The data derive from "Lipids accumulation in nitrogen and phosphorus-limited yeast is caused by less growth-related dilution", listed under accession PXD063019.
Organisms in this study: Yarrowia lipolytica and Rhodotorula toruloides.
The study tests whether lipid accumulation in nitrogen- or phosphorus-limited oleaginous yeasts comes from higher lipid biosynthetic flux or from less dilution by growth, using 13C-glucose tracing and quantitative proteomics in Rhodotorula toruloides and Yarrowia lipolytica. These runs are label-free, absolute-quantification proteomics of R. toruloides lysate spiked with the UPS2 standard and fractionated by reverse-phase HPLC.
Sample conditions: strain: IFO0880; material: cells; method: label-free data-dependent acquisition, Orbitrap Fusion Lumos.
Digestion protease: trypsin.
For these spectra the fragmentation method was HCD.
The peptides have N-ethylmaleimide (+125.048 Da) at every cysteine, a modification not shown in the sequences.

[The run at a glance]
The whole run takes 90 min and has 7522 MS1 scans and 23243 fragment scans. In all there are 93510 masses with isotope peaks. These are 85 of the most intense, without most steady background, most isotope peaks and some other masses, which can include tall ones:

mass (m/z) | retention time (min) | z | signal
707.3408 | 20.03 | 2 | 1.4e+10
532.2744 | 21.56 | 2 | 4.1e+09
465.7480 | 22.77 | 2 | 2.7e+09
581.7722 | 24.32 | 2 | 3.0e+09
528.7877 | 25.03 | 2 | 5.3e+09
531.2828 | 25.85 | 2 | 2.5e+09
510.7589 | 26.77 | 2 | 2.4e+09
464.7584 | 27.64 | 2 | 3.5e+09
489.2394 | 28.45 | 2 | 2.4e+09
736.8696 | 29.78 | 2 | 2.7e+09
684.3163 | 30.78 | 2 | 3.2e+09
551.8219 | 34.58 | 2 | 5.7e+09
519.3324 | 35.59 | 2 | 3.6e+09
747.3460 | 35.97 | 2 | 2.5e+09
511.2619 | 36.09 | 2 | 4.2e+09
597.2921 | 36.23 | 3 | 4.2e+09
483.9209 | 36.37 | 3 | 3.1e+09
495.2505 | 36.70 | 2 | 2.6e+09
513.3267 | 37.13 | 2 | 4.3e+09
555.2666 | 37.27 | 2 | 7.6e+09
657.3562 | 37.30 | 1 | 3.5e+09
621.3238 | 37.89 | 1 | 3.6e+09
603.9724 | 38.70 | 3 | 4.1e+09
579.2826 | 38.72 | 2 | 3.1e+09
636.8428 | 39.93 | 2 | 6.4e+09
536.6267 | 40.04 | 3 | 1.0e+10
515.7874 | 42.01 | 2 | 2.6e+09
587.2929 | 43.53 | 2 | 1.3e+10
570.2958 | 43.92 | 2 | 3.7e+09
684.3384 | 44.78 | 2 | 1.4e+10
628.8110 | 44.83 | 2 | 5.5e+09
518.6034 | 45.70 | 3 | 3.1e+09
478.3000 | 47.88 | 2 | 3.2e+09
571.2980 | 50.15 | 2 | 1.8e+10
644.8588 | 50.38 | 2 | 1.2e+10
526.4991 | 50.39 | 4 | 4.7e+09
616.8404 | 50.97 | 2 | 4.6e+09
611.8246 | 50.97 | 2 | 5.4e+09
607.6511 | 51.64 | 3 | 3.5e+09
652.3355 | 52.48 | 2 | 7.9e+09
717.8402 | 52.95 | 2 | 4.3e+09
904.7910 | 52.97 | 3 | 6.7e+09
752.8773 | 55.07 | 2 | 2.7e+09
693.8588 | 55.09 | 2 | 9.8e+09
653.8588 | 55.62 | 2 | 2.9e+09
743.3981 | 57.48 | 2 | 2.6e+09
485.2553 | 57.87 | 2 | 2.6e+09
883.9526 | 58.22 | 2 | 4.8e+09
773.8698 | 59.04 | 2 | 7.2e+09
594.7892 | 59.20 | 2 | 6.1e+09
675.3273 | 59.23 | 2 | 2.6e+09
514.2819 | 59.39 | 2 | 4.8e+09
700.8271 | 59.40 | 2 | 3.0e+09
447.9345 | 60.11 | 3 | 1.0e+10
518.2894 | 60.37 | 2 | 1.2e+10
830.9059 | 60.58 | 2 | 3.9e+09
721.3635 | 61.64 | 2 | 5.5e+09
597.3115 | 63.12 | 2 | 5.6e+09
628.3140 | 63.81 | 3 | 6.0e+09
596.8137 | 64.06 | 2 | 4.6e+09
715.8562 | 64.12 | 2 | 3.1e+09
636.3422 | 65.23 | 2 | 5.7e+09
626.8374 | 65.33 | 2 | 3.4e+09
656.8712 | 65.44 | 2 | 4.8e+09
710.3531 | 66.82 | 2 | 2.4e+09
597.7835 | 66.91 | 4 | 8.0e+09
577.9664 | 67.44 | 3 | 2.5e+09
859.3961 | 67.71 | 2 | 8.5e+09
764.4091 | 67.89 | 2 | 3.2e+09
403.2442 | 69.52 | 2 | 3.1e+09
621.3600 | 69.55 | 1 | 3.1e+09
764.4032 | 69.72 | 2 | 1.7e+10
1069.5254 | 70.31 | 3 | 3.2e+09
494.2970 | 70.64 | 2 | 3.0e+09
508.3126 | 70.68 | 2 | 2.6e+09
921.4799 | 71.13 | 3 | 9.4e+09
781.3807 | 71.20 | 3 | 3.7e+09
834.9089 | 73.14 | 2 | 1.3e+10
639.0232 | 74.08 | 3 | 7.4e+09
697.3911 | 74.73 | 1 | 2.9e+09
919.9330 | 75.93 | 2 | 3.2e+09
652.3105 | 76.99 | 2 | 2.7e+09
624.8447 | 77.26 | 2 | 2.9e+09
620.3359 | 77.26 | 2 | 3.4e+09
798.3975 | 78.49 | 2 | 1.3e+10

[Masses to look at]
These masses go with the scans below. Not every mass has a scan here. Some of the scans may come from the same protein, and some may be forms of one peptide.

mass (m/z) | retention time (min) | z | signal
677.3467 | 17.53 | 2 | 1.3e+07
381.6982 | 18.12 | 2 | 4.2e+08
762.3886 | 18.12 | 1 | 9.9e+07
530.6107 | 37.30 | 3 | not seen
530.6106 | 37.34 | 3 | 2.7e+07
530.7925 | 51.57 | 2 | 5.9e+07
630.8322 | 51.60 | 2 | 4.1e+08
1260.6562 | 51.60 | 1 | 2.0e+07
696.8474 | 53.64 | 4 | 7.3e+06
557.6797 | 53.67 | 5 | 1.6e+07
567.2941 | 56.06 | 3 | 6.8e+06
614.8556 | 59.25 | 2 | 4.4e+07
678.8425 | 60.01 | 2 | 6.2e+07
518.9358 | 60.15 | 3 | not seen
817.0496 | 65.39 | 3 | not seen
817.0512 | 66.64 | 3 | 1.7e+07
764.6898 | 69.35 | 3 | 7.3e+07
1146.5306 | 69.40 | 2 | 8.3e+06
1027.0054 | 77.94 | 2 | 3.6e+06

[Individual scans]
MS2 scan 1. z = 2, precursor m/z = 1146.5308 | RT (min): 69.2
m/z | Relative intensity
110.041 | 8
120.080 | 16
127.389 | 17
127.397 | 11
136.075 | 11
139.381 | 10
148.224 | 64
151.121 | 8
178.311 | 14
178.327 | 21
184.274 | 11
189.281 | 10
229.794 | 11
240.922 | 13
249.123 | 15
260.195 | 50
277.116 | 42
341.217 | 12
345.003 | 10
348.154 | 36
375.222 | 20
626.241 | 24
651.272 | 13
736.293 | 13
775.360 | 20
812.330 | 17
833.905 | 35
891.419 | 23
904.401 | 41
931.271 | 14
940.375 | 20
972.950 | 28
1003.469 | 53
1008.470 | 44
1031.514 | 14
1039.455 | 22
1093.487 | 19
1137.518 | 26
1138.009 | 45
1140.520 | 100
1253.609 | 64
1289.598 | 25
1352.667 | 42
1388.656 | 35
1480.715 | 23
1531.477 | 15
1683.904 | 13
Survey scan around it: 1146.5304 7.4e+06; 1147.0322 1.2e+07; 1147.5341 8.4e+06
Ranking:
* FEAYDWQVLHVENGNDDLK	99%
Protein: Transketolase (AAT19DRAFT_15631, A0A2T0A7S1)
Assignments:
- y2, 260.195
- y3, 375.222
- y7, 775.360
- y8, 904.401
- y9, 1003.469
- y10, 1140.520
- y11, 1253.609
- y12, 1352.667
- y13, 1480.715
- y14²⁺, 833.905
- y15²⁺, 891.419
- y16²⁺, 972.950
- y17²⁺, 1008.470
- b2, 277.116
- b3, 348.154
- b5, 626.241
- b6, 812.330
- b7, 940.375
- b8, 1039.455
- b10, 1289.598
- b11, 1388.656
- a2, 249.123
- precursor-H2O²⁺, 1137.518
- precursor-NH3²⁺, 1138.009
- int. QVL, 341.217
- imm(F), 120.080
- imm(Y), 136.075

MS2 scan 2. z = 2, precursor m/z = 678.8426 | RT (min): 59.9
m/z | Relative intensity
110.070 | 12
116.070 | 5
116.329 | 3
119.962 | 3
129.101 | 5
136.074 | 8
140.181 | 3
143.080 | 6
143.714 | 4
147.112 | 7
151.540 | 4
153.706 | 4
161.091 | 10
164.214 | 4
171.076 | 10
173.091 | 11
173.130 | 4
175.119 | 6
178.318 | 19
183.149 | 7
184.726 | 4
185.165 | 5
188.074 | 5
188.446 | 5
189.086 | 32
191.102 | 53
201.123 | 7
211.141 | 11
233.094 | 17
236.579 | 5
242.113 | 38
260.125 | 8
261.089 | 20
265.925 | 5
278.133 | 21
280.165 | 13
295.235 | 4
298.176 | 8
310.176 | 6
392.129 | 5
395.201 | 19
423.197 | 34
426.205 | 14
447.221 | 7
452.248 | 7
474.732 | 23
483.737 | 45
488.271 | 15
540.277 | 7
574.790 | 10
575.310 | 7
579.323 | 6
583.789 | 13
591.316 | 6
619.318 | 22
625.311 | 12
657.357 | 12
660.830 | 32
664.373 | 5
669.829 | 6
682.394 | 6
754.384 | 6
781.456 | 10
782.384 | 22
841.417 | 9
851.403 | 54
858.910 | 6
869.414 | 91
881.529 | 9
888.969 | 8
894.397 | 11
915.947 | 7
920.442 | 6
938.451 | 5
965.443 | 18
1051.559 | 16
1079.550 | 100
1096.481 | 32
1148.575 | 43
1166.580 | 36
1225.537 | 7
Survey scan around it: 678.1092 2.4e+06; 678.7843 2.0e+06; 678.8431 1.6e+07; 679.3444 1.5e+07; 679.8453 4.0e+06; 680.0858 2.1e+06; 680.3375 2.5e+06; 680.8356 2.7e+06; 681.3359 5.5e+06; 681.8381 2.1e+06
Ranking:
* DLGHPVYSPLSTA	99%
Protein: Transketolase (AAT19DRAFT_15631, A0A2T0A7S1)
Assignments:
- y2, 191.102
- y3, 278.133
- y5, 488.271
- b4, 423.197
- b6, 619.318
- b7, 782.384
- b8, 869.414
- b9²⁺, 483.737
- b10, 1079.550
- b10²⁺, 540.277
- b11, 1166.580
- b11²⁺, 583.789
- y2-H2O, 173.091
- y3-H2O, 260.125
- b8-H2O, 851.403
- b8-H2O²⁺, 426.205
- b9-H2O²⁺, 474.732
- b11-H2O, 1148.575
- b11-H2O²⁺, 574.790
- b12-H2O²⁺, 625.311
- a2, 201.123
- a4, 395.201
- a7, 754.384
- a8, 841.417
- a10, 1051.559
- precursor-H2O²⁺, 669.829
- int. ST-CO, 161.091
- int. ST-H2O, 171.076
- int. PL-CO, 183.149
- int. ST, 189.086
- int. PL, 211.141
- int. SPL-H2O, 280.165
- int. SPL, 298.176
- int. PVYS, 447.221
- int. PVYSPL, 657.357
- imm(H), 110.070
- imm(Y), 136.074

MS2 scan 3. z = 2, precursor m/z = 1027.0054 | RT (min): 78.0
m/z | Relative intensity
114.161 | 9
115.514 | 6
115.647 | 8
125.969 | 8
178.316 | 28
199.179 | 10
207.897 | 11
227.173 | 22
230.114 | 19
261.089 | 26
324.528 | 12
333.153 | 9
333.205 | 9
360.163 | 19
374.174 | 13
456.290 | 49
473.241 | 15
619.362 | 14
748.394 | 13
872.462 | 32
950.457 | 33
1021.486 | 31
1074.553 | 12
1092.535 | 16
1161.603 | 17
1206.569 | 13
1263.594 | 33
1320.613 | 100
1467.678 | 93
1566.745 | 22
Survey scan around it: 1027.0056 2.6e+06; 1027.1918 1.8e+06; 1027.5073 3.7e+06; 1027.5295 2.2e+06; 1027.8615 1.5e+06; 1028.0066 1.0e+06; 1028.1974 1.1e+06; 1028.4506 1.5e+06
Ranking:
* ILMEVFGGNAASDEYPIAR	99%
Protein: RHTO0S06e01838g1_1 (RHTO0S_06e01838g, A0A061AW73)
Assignments:
- y4, 456.290
- y5, 619.362
- y6, 748.394
- y8, 950.457
- y9, 1021.486
- y10, 1092.535
- y11, 1206.569
- y12, 1263.594
- y13, 1320.613
- y14, 1467.678
- y15, 1566.745
- b2, 227.173
- a2, 199.179
- int. AAS, 230.114
- int. ME, 261.089
- int. LME, 374.174
- int. LMEV, 473.241

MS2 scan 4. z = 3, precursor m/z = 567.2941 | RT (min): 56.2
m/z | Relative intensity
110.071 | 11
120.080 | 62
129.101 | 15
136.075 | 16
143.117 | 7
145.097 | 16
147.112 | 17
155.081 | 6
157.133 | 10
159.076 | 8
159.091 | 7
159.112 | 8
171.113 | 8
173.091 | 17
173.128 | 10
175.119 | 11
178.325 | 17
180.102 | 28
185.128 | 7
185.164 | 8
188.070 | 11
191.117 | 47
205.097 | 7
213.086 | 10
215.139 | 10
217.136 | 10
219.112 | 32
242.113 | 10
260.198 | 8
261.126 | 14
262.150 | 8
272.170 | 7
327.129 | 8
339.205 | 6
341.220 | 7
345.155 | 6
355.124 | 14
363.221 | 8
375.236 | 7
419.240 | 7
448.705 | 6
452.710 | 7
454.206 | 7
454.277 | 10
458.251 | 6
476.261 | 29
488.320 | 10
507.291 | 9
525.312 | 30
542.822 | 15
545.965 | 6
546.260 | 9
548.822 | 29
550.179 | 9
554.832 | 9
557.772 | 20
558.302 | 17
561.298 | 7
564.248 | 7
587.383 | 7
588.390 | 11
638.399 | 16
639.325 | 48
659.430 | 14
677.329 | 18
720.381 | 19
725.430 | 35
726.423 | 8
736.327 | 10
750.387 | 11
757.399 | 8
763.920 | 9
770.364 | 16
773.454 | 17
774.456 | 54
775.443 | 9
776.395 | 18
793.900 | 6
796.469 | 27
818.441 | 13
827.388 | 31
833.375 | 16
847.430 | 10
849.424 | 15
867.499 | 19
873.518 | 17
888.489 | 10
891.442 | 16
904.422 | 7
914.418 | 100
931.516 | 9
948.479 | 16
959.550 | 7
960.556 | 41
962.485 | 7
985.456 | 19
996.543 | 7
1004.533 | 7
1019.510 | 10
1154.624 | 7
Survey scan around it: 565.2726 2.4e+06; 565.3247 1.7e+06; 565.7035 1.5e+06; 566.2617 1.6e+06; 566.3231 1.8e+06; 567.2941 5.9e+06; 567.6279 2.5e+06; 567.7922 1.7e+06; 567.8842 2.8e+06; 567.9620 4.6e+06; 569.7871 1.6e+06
Ranking:
* LM[Oxidation]EGVSAEAASLAGHLK	99%
Protein: Transketolase (AAT19DRAFT_15631, A0A2T0A7S1)
Assignments:
- y1, 147.112
- y2, 260.198
- y4, 454.277
- y5, 525.312
- y6, 638.399
- y7, 725.430
- y7²⁺, 363.221
- y8, 796.469
- y9, 867.499
- y10, 996.543
- y12, 1154.624
- y15²⁺, 720.381
- y16²⁺, 793.900
- b2, 261.126
- b5, 546.260
- b8, 833.375
- b9, 904.422
- y1-H2O, 129.101
- precursor-CH4SO³⁺, 545.965
- precursor-H2O³⁺, 561.298
- imm(H), 110.071

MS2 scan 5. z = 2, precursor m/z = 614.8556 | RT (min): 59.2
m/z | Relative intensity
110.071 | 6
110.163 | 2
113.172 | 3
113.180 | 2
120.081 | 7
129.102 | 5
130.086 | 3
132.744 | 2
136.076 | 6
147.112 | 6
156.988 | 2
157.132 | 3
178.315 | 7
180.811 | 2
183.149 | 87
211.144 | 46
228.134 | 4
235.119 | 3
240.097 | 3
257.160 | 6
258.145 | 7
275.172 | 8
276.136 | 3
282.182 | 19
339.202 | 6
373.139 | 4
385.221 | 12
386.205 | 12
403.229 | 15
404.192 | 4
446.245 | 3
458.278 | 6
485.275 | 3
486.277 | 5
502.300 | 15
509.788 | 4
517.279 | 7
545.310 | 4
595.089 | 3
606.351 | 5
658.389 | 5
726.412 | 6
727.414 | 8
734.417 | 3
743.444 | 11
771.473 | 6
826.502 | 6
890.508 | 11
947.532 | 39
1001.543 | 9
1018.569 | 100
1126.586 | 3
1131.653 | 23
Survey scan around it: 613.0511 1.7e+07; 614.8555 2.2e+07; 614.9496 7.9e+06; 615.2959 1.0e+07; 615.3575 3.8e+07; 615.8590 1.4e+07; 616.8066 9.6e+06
Ranking:
* PLAGFQLVQQK	99%
Protein: RHTO0S06e01838g1_1 (RHTO0S_06e01838g, A0A061AW73)
Assignments:
- y1, 147.112
- y2, 275.172
- y3, 403.229
- y4, 502.300
- y6, 743.444
- y7, 890.508
- y8, 947.532
- y9, 1018.569
- y9²⁺, 509.788
- y10, 1131.653
- b2, 211.144
- b3, 282.182
- b4, 339.202
- b7, 727.414
- y1-H2O, 129.102
- y1-NH3, 130.086
- y2-H2O, 257.160
- y2-NH3, 258.145
- y3-H2O, 385.221
- y3-NH3, 386.205
- y4-NH3, 485.275
- y6-NH3, 726.412
- y9-NH3, 1001.543
- a2, 183.149
- int. VQ, 228.134
- int. FQ, 276.136
- int. AGFQ, 404.192
- imm(F), 120.081

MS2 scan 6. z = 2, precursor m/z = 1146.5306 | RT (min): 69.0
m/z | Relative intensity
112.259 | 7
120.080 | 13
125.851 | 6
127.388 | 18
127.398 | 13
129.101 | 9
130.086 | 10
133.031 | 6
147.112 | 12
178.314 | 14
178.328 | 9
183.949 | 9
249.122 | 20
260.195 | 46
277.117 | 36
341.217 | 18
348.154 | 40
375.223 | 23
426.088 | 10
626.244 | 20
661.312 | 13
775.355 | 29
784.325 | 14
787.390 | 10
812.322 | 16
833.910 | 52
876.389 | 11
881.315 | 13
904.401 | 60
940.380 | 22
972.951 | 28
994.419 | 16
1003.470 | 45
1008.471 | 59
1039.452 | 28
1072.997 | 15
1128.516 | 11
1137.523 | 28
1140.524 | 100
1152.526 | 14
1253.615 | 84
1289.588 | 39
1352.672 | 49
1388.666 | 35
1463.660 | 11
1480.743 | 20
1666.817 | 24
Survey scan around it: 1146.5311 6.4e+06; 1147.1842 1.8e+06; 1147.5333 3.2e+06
Same precursor as scan 1 and at about the same time. Shared peaks include that scan's y9, y10, y11, y12, y13, y14²⁺, y16²⁺ and y17²⁺.
Ranking:
* FEAYDWQVLHVENGNDDLK	99%
Protein: Transketolase (AAT19DRAFT_15631, A0A2T0A7S1)
Assignments:
- y1, 147.112
- y2, 260.195
- y3, 375.223
- y6, 661.312
- y7, 775.355
- y8, 904.401
- y9, 1003.470
- y10, 1140.524
- y11, 1253.615
- y12, 1352.672
- y13, 1480.743
- y14, 1666.817
- y14²⁺, 833.910
- y16²⁺, 972.951
- y17²⁺, 1008.471
- y18²⁺, 1072.997
- b2, 277.117
- b3, 348.154
- b5, 626.244
- b6, 812.322
- b7, 940.380
- b8, 1039.452
- b9, 1152.526
- b10, 1289.588
- b11, 1388.666
- y1-H2O, 129.101
- y1-NH3, 130.086
- a2, 249.122
- a6, 784.325
- precursor-H2O²⁺, 1137.523
- int. QVL, 341.217
- imm(F), 120.080

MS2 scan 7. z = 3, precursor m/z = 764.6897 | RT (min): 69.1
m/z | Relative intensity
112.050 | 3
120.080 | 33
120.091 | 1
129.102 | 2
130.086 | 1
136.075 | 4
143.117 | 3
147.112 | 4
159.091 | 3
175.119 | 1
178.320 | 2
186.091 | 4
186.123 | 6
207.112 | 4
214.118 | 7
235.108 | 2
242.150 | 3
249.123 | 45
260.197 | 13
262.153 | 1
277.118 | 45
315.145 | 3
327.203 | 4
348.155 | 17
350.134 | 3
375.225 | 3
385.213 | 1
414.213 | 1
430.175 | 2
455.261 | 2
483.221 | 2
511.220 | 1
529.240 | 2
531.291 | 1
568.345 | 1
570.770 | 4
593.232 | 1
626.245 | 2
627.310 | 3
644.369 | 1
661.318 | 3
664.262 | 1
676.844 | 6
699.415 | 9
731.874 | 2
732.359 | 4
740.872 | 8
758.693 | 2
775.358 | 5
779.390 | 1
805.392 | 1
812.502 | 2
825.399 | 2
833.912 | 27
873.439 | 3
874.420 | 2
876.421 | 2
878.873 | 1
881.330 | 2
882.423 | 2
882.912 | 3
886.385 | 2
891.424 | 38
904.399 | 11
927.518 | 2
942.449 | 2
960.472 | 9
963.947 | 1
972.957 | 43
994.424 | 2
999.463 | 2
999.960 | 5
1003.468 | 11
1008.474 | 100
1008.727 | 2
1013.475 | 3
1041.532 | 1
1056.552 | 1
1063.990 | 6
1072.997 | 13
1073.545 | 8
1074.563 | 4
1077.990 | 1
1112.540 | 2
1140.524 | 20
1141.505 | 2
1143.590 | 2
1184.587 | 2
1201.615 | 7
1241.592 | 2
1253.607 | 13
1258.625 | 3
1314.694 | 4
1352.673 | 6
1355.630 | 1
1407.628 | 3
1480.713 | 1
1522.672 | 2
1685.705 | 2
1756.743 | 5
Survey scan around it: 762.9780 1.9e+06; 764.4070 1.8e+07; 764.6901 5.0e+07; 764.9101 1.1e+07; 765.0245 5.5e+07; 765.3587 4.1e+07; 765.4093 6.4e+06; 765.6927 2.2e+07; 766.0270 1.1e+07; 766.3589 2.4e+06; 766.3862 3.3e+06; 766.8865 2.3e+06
The same neutral mass as scan 1, in a different charge state and at about the same time. Shared peaks include scan 1's y9, y10, y11, y12, y14²⁺, y15²⁺, y16²⁺ and y17²⁺.
Ranking:
* FEAYDWQVLHVENGNDDLK	99%
Protein: Transketolase (AAT19DRAFT_15631, A0A2T0A7S1)
Assignments:
- y1, 147.112
- y2, 260.197
- y3, 375.225
- y6, 661.318
- y7, 775.358
- y8, 904.399
- y9, 1003.468
- y10, 1140.524
- y10²⁺, 570.770
- y11, 1253.607
- y11²⁺, 627.310
- y12, 1352.673
- y12²⁺, 676.844
- y13²⁺, 740.872
- y14²⁺, 833.912
- y15²⁺, 891.424
- y16²⁺, 972.957
- y17²⁺, 1008.474
- y18²⁺, 1072.997
- b2, 277.118
- b3, 348.155
- b4, 511.220
- b5, 626.245
- y1-H2O, 129.102
- y1-NH3, 130.086
- y8-H2O, 886.385
- y13-H2O²⁺, 731.874
- y13-NH3²⁺, 732.359
- y14-NH3²⁺, 825.399
- y15-H2O²⁺, 882.423
- y15-NH3²⁺, 882.912
- y16-H2O²⁺, 963.947
- y17-H2O²⁺, 999.463
- y17-NH3²⁺, 999.960
- y18-H2O²⁺, 1063.990
- a2, 249.123
- a4, 483.221
- precursor-H2O³⁺, 758.693
- int. AY-CO, 207.112
- int. AY, 235.108
- int. WQ, 315.145
- int. AYD, 350.134
- int. WQV, 414.213
- int. DWQ, 430.175
- int. DWQV, 529.240
- int. YDWQ, 593.232
- imm(F), 120.080
- imm(Y), 136.075
- imm(W), 159.091

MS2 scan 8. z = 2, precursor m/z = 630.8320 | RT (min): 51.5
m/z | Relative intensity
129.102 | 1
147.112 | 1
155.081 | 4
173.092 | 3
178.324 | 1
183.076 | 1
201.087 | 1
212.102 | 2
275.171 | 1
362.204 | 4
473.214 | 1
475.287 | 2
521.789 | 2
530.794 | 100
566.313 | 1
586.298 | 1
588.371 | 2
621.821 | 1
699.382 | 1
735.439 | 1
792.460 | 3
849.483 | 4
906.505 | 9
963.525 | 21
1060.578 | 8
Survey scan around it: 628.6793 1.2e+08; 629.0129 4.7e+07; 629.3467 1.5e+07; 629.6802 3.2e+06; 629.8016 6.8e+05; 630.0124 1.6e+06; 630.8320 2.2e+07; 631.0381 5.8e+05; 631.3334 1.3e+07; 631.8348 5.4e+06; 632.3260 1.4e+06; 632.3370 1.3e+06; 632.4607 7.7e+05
Ranking:
* EAPGGGGFLISGAK	99%
Protein: RHTO0S06e01838g1_1 (RHTO0S_06e01838g, A0A061AW73)
Assignments:
- y1, 147.112
- y3, 275.171
- y4, 362.204
- y5, 475.287
- y6, 588.371
- y7, 735.439
- y8, 792.460
- y9, 849.483
- y10, 906.505
- y11, 963.525
- y12, 1060.578
- y12²⁺, 530.794
- y13²⁺, 566.313
- b2, 201.087
- y1-H2O, 129.102
- y12-H2O²⁺, 521.789
- b2-H2O, 183.076
- a2, 173.092
- precursor-H2O²⁺, 621.821
- int. PG, 155.081
- int. PGG, 212.102
- int. PGGGGF, 473.214

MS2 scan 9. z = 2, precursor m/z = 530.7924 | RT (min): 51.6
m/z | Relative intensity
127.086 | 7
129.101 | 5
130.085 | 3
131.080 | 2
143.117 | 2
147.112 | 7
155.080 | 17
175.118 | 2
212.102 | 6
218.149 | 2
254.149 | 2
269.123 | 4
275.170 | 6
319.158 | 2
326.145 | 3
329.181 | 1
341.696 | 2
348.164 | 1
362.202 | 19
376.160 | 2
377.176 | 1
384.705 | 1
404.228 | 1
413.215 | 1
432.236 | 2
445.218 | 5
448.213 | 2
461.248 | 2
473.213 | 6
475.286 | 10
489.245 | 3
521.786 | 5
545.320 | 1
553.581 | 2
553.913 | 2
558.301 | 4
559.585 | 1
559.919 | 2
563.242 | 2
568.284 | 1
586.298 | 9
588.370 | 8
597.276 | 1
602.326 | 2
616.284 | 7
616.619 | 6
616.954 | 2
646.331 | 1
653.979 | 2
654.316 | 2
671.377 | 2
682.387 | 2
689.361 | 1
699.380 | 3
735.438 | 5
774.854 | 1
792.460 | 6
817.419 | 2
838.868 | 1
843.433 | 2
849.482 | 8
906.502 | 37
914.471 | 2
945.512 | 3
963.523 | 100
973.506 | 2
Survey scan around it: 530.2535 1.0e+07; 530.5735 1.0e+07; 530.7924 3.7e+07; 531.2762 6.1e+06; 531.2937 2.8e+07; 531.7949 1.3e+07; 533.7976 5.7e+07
Relative to scan 8, the neutral mass is about 200.08 Da lighter. The two peak together, so the shorter may have broken off the longer in the ion source. The peaks in common include that scan's y4, y5, y6, y7, y8, y9, y10 and y11.
Ranking:
* PGGGGFLISGAK	99%
Protein: RHTO0S06e01838g1_1 (RHTO0S_06e01838g, A0A061AW73)
Assignments:
- y1, 147.112
- y2, 218.149
- y3, 275.170
- y4, 362.202
- y5, 475.286
- y6, 588.370
- y7, 735.438
- y8, 792.460
- y9, 849.482
- y10, 906.502
- y11, 963.523
- b2, 155.080
- b3, 212.102
- b4, 269.123
- b5, 326.145
- b6, 473.213
- b7, 586.298
- b8, 699.380
- b10, 843.433
- b11, 914.471
- y1-H2O, 129.101
- y1-NH3, 130.085
- y11-H2O, 945.512
- b7-H2O, 568.284
- a2, 127.086
- a6, 445.218
- a7, 558.301
- precursor-H2O²⁺, 521.786
- int. ISGA, 329.181

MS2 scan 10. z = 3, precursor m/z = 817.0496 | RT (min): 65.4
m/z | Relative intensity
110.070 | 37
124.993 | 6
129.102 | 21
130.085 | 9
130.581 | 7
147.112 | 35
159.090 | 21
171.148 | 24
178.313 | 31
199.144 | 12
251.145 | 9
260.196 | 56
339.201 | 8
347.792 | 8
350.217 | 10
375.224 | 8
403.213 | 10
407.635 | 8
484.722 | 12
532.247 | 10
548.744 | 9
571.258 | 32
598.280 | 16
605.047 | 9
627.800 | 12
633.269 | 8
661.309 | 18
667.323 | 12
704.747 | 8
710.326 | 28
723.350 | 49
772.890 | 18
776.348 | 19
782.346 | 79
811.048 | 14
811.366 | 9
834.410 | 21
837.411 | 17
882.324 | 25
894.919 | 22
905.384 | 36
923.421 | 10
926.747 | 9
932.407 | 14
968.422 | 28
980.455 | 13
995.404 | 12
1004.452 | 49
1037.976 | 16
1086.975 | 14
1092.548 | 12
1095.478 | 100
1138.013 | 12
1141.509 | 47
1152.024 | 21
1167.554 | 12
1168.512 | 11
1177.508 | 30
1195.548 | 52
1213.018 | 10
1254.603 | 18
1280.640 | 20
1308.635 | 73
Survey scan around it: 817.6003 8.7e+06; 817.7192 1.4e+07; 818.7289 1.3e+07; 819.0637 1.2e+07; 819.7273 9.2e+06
Against scan 7, this peptide measures about 157.08 Da heavier. Recurring here: scan 7's y1, y2, y3 and y6.
Ranking:
* RFEAYDWQVLHVEN[Deamidated]GNDDLK	99%
Protein: Transketolase (AAT19DRAFT_15631, A0A2T0A7S1)
Assignments:
- y1, 147.112
- y2, 260.196
- y3, 375.224
- y6, 661.309
- y7, 776.348
- y8, 905.384
- y9, 1004.452
- y10, 1141.509
- y10²⁺, 571.258
- y11, 1254.603
- y11²⁺, 627.800
- y14²⁺, 834.410
- b5, 667.323
- b6, 782.346
- b7, 968.422
- b7²⁺, 484.722
- b8²⁺, 548.744
- b9, 1195.548
- b9²⁺, 598.280
- b10, 1308.635
- b11²⁺, 723.350
- b12²⁺, 772.890
- b13²⁺, 837.411
- b14²⁺, 894.919
- b15²⁺, 923.421
- b16²⁺, 980.455
- b17²⁺, 1037.976
- b18²⁺, 1095.478
- b19²⁺, 1152.024
- y1-H2O, 129.102
- y1-NH3, 130.085
- y19-H2O²⁺, 1138.013
- b18-NH3²⁺, 1086.975
- a9, 1167.554
- a10, 1280.640
- precursor-H2O³⁺, 811.048
- precursor-NH3³⁺, 811.366
- int. VLH, 350.217
- imm(H), 110.070
- imm(W), 159.090

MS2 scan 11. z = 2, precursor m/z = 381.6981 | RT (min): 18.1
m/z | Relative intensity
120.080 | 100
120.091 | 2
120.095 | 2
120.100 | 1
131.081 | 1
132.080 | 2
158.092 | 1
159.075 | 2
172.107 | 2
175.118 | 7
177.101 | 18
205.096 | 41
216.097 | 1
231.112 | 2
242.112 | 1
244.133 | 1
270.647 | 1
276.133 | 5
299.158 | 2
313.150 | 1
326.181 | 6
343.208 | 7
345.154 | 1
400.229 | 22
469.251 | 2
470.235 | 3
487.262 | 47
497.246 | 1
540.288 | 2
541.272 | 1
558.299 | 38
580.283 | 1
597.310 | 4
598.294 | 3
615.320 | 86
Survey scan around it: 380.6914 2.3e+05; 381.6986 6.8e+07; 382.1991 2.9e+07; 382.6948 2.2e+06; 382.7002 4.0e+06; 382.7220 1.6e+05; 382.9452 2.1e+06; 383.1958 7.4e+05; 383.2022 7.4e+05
Ranking:
* FGASGPAR	99%
Protein: Transketolase (AAT19DRAFT_15631, A0A2T0A7S1)
Assignments:
- y1, 175.118
- y3, 343.208
- y4, 400.229
- y5, 487.262
- y5²⁺, 244.133
- y6, 558.299
- y7, 615.320
- b2, 205.096
- b3, 276.133
- y1-NH3, 158.092
- y3-NH3, 326.181
- y5-H2O, 469.251
- y5-NH3, 470.235
- y6-H2O, 540.288
- y6-NH3, 541.272
- y6-H2O²⁺, 270.647
- y7-H2O, 597.310
- y7-NH3, 598.294
- y7-H2O²⁺, 299.158
- b4-H2O, 345.154
- a2, 177.101
- int. AS-CO, 131.081
- int. AS, 159.075
- int. GAS, 216.097
- int. SGP, 242.112
- int. ASGP, 313.150
- imm(F), 120.080

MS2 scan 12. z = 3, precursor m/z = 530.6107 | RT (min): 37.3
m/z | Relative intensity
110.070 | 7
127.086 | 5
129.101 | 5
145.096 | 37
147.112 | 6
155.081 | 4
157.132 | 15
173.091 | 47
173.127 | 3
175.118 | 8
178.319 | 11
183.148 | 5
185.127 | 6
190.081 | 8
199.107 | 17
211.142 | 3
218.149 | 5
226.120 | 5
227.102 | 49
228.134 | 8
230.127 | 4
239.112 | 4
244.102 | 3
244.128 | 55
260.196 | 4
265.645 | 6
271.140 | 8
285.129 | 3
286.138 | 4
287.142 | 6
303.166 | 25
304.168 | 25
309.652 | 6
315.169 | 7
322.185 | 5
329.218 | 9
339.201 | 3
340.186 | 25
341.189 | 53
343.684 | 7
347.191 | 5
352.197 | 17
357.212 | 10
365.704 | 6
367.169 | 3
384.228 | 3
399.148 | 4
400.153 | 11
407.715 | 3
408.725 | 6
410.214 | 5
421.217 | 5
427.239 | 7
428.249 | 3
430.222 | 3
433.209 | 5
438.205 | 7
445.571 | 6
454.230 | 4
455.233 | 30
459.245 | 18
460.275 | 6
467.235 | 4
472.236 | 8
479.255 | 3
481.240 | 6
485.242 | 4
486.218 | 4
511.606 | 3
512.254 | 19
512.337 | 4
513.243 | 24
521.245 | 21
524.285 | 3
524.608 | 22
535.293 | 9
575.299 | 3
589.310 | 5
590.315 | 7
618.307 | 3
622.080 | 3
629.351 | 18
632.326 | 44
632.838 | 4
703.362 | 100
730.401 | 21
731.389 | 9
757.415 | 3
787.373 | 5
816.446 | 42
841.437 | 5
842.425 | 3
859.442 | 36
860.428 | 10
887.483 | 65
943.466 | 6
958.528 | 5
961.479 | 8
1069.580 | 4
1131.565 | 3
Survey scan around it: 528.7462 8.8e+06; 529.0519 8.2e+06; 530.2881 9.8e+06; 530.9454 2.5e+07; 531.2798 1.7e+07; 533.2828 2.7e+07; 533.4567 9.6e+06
Ranking:
* GPTHQPIETVAHFR	99%
Protein: Transketolase (AAT19DRAFT_15631, A0A2T0A7S1)
Assignments:
- y1, 175.118
- y2, 322.185
- y3, 459.245
- y3²⁺, 230.127
- y4²⁺, 265.645
- y5, 629.351
- y6, 730.401
- y6²⁺, 365.704
- y7, 859.442
- y7²⁺, 430.222
- y9, 1069.580
- y9²⁺, 535.293
- y11³⁺, 445.571
- y12³⁺, 479.255
- y13³⁺, 511.606
- b2, 155.081
- b5, 521.245
- b6, 618.307
- b6²⁺, 309.652
- b7, 731.389
- b8, 860.428
- b9, 961.479
- b9²⁺, 481.240
- b11, 1131.565
- y7-H2O, 841.437
- y7-H2O²⁺, 421.217
- y10-H2O²⁺, 590.315
- b8-H2O, 842.425
- b9-H2O, 943.466
- b9-H2O²⁺, 472.236
- a2, 127.086
- a3, 228.134
- precursor-H2O³⁺, 524.608
- int. QPI, 339.201
- int. PIE, 340.186
- int. THQ, 367.169
- imm(H), 110.070

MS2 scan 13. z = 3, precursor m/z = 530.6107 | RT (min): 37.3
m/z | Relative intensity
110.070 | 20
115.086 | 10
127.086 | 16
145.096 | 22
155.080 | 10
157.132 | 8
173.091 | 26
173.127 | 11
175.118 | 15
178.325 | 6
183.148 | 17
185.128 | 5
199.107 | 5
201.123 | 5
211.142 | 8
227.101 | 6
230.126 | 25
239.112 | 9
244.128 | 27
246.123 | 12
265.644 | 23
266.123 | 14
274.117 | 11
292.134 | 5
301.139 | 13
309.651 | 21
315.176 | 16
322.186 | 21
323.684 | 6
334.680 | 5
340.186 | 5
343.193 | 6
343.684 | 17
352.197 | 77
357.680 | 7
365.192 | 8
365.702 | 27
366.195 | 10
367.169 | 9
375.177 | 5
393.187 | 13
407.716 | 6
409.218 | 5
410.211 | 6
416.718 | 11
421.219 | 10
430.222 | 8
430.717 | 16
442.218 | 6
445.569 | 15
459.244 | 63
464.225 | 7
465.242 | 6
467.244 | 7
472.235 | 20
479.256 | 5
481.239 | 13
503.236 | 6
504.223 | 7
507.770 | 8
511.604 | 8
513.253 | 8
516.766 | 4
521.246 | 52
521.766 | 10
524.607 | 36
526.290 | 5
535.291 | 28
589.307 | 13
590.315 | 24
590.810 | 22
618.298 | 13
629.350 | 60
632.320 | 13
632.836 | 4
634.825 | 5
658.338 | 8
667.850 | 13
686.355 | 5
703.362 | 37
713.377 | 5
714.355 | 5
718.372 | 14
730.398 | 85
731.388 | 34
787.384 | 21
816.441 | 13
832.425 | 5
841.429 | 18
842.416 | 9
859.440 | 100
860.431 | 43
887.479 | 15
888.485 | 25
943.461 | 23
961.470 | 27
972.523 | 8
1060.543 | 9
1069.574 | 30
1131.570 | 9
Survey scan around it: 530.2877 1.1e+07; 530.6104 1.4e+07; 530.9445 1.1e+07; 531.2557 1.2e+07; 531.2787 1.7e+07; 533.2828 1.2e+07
The same precursor as scan 12 and at about the same time. Shared peaks include that scan's y6, y6²⁺, y7, y7²⁺, y9, y9²⁺, y11³⁺ and y13³⁺.
Ranking:
* GPTHQPIETVAHFR	99%
Protein: Transketolase (AAT19DRAFT_15631, A0A2T0A7S1)
Assignments:
- y1, 175.118
- y2, 322.186
- y3, 459.244
- y3²⁺, 230.126
- y4²⁺, 265.644
- y5, 629.350
- y5²⁺, 315.176
- y6, 730.398
- y6²⁺, 365.702
- y7, 859.440
- y7²⁺, 430.222
- y8, 972.523
- y9, 1069.574
- y9²⁺, 535.291
- y11²⁺, 667.850
- y11³⁺, 445.569
- y12²⁺, 718.372
- y13³⁺, 511.604
- b2, 155.080
- b4, 393.187
- b5, 521.246
- b6, 618.298
- b6²⁺, 309.651
- b7, 731.388
- b7²⁺, 366.195
- b8, 860.431
- b8²⁺, 430.717
- b9, 961.470
- b9²⁺, 481.239
- b10, 1060.543
- b11, 1131.570
- b12²⁺, 634.825
- y3-NH3, 442.218
- y4-NH3, 513.253
- y7-H2O, 841.429
- y7-H2O²⁺, 421.219
- y9-H2O²⁺, 526.290
- y10-H2O²⁺, 590.315
- y10-NH3²⁺, 590.810
- b4-H2O, 375.177
- b5-H2O, 503.236
- b5-NH3, 504.223
- b6-NH3²⁺, 301.139
- b7-H2O, 713.377
- b7-NH3, 714.355
- b7-NH3²⁺, 357.680
- b8-H2O, 842.416
- b9-H2O, 943.461
- b9-H2O²⁺, 472.235
- b10-H2O²⁺, 521.766
- a2, 127.086
- a4, 365.192
- a8, 832.425
- precursor-H2O³⁺, 524.607
- int. TV-CO, 173.127
- int. PI-CO, 183.148
- int. PT, 199.107
- int. TV, 201.123
- int. PI, 211.142
- int. TH, 239.112
- int. HQ, 266.123
- int. PIE, 340.186
- int. THQ, 367.169
- int. TVAH, 409.218
- int. PTHQ, 464.225
- imm(H), 110.070

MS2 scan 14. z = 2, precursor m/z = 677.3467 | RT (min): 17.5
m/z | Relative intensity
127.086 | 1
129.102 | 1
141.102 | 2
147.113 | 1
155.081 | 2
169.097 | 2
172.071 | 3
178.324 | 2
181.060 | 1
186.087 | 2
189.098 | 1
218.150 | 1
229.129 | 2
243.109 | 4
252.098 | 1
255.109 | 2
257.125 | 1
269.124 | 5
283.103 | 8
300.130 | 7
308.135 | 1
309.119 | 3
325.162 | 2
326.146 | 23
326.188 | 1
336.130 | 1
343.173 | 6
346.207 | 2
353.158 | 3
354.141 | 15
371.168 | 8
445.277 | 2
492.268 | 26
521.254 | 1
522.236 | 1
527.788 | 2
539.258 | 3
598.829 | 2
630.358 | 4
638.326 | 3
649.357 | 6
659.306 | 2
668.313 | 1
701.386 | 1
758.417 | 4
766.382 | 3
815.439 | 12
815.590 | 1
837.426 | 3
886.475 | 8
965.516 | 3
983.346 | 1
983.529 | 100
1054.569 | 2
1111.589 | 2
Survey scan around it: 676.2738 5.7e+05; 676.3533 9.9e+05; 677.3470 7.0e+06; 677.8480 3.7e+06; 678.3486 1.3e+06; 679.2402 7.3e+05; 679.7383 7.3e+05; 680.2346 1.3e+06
Ranking:
* GANGAPAGGAGQVQAK	99%
Protein: SAGA-associated factor 11 (FGENESH: predicted gene_8.407, A0A0K3CND7)
Assignments:
- y1, 147.113
- y2, 218.150
- y3, 346.207
- y4, 445.277
- y6, 630.358
- y8, 758.417
- y9, 815.439
- y10, 886.475
- y11, 983.529
- y11²⁺, 492.268
- y12, 1054.569
- y12²⁺, 527.788
- y13, 1111.589
- b3, 243.109
- b4, 300.130
- b5, 371.168
- b7, 539.258
- y1-H2O, 129.102
- b4-NH3, 283.103
- b5-H2O, 353.158
- b5-NH3, 354.141
- b7-NH3, 522.236
- a5, 343.173
- int. AP-CO, 141.102
- int. AP, 169.097
- int. NG, 172.071
- int. AN, 186.087
- int. AGQ, 257.125

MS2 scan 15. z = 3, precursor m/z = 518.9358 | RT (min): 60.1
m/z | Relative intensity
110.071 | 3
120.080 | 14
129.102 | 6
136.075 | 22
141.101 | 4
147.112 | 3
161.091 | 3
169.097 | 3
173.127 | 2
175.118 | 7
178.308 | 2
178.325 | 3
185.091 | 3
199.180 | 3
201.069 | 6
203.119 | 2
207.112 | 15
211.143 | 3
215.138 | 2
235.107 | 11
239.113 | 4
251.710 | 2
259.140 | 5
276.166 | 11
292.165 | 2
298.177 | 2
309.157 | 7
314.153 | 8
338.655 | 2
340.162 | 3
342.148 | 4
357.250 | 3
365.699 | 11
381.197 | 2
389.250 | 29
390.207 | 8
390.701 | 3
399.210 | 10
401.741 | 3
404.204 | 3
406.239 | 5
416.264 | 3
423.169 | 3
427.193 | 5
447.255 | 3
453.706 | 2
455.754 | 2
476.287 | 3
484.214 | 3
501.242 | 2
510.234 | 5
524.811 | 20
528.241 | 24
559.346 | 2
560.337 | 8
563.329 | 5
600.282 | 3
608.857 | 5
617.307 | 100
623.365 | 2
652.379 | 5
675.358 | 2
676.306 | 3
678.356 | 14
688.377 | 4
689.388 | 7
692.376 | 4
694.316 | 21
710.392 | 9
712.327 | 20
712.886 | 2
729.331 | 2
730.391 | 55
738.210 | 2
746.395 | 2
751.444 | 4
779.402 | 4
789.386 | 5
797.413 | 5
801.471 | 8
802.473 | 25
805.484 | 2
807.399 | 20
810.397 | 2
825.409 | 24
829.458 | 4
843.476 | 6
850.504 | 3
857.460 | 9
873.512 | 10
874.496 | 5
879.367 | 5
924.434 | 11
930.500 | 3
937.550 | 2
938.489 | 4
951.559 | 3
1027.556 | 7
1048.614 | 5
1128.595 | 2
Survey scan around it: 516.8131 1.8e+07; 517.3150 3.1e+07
Ranking:
* TSTHTPSILCLTR	99%
Protein: Transketolase (AAT19DRAFT_15631, A0A2T0A7S1)
Assignments:
- y1, 175.118
- y2, 276.166
- y3, 389.250
- y4, 617.307
- y4²⁺, 309.157
- y5, 730.391
- y5²⁺, 365.699
- y6, 843.476
- y7, 930.500
- y8, 1027.556
- b4, 427.193
- b5, 528.241
- b7, 712.327
- b8, 825.409
- b9, 938.489
- y2-NH3, 259.140
- y4-NH3, 600.282
- b5-H2O, 510.234
- b7-H2O, 694.316
- b8-H2O, 807.399
- b8-H2O²⁺, 404.204
- a2, 161.091
- a8, 797.413
- int. PS, 185.091
- int. LT, 215.138
- int. TH, 239.113
- int. PSI, 298.177
- int. LC-CO, 314.153
- int. THT, 340.162
- int. LC, 342.148
- imm(H), 110.071

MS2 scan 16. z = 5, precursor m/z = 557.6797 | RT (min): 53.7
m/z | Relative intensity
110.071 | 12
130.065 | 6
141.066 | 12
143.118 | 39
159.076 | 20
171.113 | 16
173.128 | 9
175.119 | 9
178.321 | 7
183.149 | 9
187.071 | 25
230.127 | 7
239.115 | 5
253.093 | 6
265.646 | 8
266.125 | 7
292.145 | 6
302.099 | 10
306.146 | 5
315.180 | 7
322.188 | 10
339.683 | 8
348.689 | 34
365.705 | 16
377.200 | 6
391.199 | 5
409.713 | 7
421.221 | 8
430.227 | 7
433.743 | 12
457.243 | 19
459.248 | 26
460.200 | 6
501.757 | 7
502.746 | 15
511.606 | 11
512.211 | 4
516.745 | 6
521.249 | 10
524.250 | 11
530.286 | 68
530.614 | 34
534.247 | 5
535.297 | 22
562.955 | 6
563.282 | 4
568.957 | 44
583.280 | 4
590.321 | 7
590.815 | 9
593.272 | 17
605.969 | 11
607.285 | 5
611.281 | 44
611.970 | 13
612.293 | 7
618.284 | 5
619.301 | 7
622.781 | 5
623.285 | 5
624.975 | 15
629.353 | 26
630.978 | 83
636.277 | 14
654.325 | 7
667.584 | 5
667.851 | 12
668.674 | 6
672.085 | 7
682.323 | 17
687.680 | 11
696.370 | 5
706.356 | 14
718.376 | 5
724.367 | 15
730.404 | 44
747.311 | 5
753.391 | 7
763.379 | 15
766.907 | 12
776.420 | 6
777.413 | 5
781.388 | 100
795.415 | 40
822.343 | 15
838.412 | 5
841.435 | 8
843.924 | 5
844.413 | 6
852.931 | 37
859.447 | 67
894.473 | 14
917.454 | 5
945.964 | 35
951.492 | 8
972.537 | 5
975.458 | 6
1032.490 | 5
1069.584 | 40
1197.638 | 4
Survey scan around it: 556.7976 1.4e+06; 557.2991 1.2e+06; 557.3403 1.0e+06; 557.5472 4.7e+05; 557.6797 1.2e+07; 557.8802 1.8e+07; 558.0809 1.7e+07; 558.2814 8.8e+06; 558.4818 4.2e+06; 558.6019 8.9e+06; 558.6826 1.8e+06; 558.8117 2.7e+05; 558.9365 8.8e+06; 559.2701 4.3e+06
Against scan 12, this peptide measures about 1194.55 Da heavier. The peaks in common include that scan's y5, y6, y6²⁺, y7, y7²⁺, y9, y9²⁺ and y13³⁺.
Ranking:
* VATHDSIGLGEDGPTHQPIETVAHFR	99%
Protein: Transketolase (AAT19DRAFT_15631, A0A2T0A7S1)
Assignments:
- y1, 175.119
- y2, 322.188
- y3, 459.248
- y3²⁺, 230.127
- y4, 530.286
- y4²⁺, 265.646
- y5, 629.353
- y5²⁺, 315.180
- y6, 730.404
- y6²⁺, 365.705
- y7, 859.447
- y7²⁺, 430.227
- y8, 972.537
- y9, 1069.584
- y9²⁺, 535.297
- y10, 1197.638
- y11²⁺, 667.851
- y12²⁺, 718.376
- y13²⁺, 766.907
- y13³⁺, 511.606
- y14²⁺, 795.415
- y14³⁺, 530.614
- y15²⁺, 852.931
- y15³⁺, 568.957
- y16²⁺, 917.454
- y16³⁺, 611.970
- y17²⁺, 945.964
- y17³⁺, 630.978
- y18³⁺, 668.674
- y19³⁺, 687.680
- y23³⁺, 838.412
- b2, 171.113
- b5, 524.250
- b6, 611.281
- b6²⁺, 306.146
- b7, 724.367
- b8, 781.388
- b8²⁺, 391.199
- b9, 894.473
- b10, 951.492
- y7-H2O, 841.435
- y7-H2O²⁺, 421.221
- y10-H2O²⁺, 590.321
- y10-NH3²⁺, 590.815
- y15-H2O²⁺, 843.924
- y15-NH3²⁺, 844.413
- b6-H2O, 593.272
- b7-H2O, 706.356
- b8-H2O, 763.379
- a2, 143.118
- a7, 696.370
- a8, 753.391
- int. GE-CO, 159.076
- int. GE, 187.071
- int. TH, 239.115
- int. HD, 253.093
- int. HQ, 266.125
- int. GED, 302.099
- imm(H), 110.071

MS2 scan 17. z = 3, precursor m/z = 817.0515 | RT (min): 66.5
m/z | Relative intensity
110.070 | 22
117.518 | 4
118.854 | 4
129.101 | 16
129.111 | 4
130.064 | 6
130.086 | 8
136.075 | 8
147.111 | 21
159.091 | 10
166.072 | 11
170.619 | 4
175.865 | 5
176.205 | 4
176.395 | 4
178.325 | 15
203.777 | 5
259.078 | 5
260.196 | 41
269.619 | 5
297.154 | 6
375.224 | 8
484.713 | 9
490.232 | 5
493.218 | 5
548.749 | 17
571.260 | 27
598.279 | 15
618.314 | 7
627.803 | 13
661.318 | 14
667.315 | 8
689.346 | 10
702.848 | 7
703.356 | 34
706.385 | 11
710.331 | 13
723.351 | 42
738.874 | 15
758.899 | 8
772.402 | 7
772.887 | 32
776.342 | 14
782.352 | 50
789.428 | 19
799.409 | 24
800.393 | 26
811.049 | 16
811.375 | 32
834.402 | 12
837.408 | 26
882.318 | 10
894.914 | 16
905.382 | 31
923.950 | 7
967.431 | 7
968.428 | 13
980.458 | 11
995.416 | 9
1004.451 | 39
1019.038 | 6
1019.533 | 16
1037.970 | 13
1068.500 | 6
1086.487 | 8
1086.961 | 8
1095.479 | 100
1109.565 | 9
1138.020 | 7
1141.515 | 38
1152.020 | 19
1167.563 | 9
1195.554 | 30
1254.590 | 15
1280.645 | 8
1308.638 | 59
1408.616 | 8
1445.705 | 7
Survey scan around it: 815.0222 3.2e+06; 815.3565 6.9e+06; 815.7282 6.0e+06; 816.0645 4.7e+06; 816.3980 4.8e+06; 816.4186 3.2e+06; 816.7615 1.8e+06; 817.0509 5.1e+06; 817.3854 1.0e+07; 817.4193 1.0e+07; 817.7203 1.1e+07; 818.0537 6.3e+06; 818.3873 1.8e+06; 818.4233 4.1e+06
Same precursor as scan 10. The peaks in common include scan 10's y7, y8, y9, y10, y10²⁺, y11, y11²⁺ and y14²⁺.
Ranking:
* RFEAYDWQVLHVEN[Deamidated]GNDDLK	99%
Protein: Transketolase (AAT19DRAFT_15631, A0A2T0A7S1)
Assignments:
- y1, 147.111
- y2, 260.196
- y3, 375.224
- y6, 661.318
- y7, 776.342
- y8, 905.382
- y9, 1004.451
- y10, 1141.515
- y10²⁺, 571.260
- y11, 1254.590
- y11²⁺, 627.803
- y14²⁺, 834.402
- b5, 667.315
- b6, 782.352
- b7, 968.428
- b7²⁺, 484.713
- b8²⁺, 548.749
- b9, 1195.554
- b9²⁺, 598.279
- b10, 1308.638
- b11, 1445.705
- b11²⁺, 723.351
- b12²⁺, 772.887
- b13²⁺, 837.408
- b14²⁺, 894.914
- b16²⁺, 980.458
- b17²⁺, 1037.970
- b18²⁺, 1095.479
- b19²⁺, 1152.020
- y1-H2O, 129.101
- y1-NH3, 130.086
- y19-H2O²⁺, 1138.020
- b18-H2O²⁺, 1086.487
- b18-NH3²⁺, 1086.961
- a9, 1167.563
- a10, 1280.645
- precursor-H2O³⁺, 811.049
- precursor-NH3³⁺, 811.375
- imm(H), 110.070
- imm(Y), 136.075
- imm(W), 159.091

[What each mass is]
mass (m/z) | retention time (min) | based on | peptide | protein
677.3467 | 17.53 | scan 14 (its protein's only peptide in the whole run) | GANGAPAGGAGQVQAK | SAGA-associated factor 11 (A0A0K3CND7) (rests on one peptide)
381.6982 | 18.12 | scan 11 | FGASGPAR | Transketolase (A0A2T0A7S1)
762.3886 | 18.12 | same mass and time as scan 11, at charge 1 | FGASGPAR | Transketolase (A0A2T0A7S1)
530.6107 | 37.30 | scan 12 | GPTHQPIETVAHFR | Transketolase (A0A2T0A7S1)
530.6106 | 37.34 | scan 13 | GPTHQPIETVAHFR | Transketolase (A0A2T0A7S1)
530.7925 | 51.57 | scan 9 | PGGGGFLISGAK | RHTO0S06e01838g1_1 (A0A061AW73)
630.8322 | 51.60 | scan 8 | EAPGGGGFLISGAK | RHTO0S06e01838g1_1 (A0A061AW73)
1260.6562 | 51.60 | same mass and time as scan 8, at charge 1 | EAPGGGGFLISGAK | RHTO0S06e01838g1_1 (A0A061AW73)
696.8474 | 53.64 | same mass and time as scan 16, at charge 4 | VATHDSIGLGEDGPTHQPIETVAHFR | Transketolase (A0A2T0A7S1)
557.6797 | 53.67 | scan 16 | VATHDSIGLGEDGPTHQPIETVAHFR | Transketolase (A0A2T0A7S1)
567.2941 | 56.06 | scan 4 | LM[Oxidation]EGVSAEAASLAGHLK | Transketolase (A0A2T0A7S1)
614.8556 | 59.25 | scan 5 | PLAGFQLVQQK | RHTO0S06e01838g1_1 (A0A061AW73)
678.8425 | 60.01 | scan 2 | DLGHPVYSPLSTA | Transketolase (A0A2T0A7S1)
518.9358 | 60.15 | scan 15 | TSTHTPSILCLTR | Transketolase (A0A2T0A7S1)
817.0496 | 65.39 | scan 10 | RFEAYDWQVLHVEN[Deamidated]GNDDLK | Transketolase (A0A2T0A7S1)
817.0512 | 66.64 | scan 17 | RFEAYDWQVLHVEN[Deamidated]GNDDLK | Transketolase (A0A2T0A7S1)
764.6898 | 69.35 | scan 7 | FEAYDWQVLHVENGNDDLK | Transketolase (A0A2T0A7S1)
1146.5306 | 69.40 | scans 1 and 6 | FEAYDWQVLHVENGNDDLK | Transketolase (A0A2T0A7S1)
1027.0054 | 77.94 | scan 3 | ILMEVFGGNAASDEYPIAR | RHTO0S06e01838g1_1 (A0A061AW73)

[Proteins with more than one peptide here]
- Scans 1, 2, 4, 6, 7, 10, 11, 12, 13, 15, 16 and 17: 8 peptides of Transketolase (AAT19DRAFT_15631, A0A2T0A7S1). These scans cover residues 163-179, 209-228, 469-494, 519-531, 639-646 and 672-684 of its 687 residues.
- Scans 3, 5, 8 and 9: 4 peptides of RHTO0S06e01838g1_1 (RHTO0S_06e01838g, A0A061AW73). These scans cover residues 194-207, 322-332 and 381-399 of its 432 residues.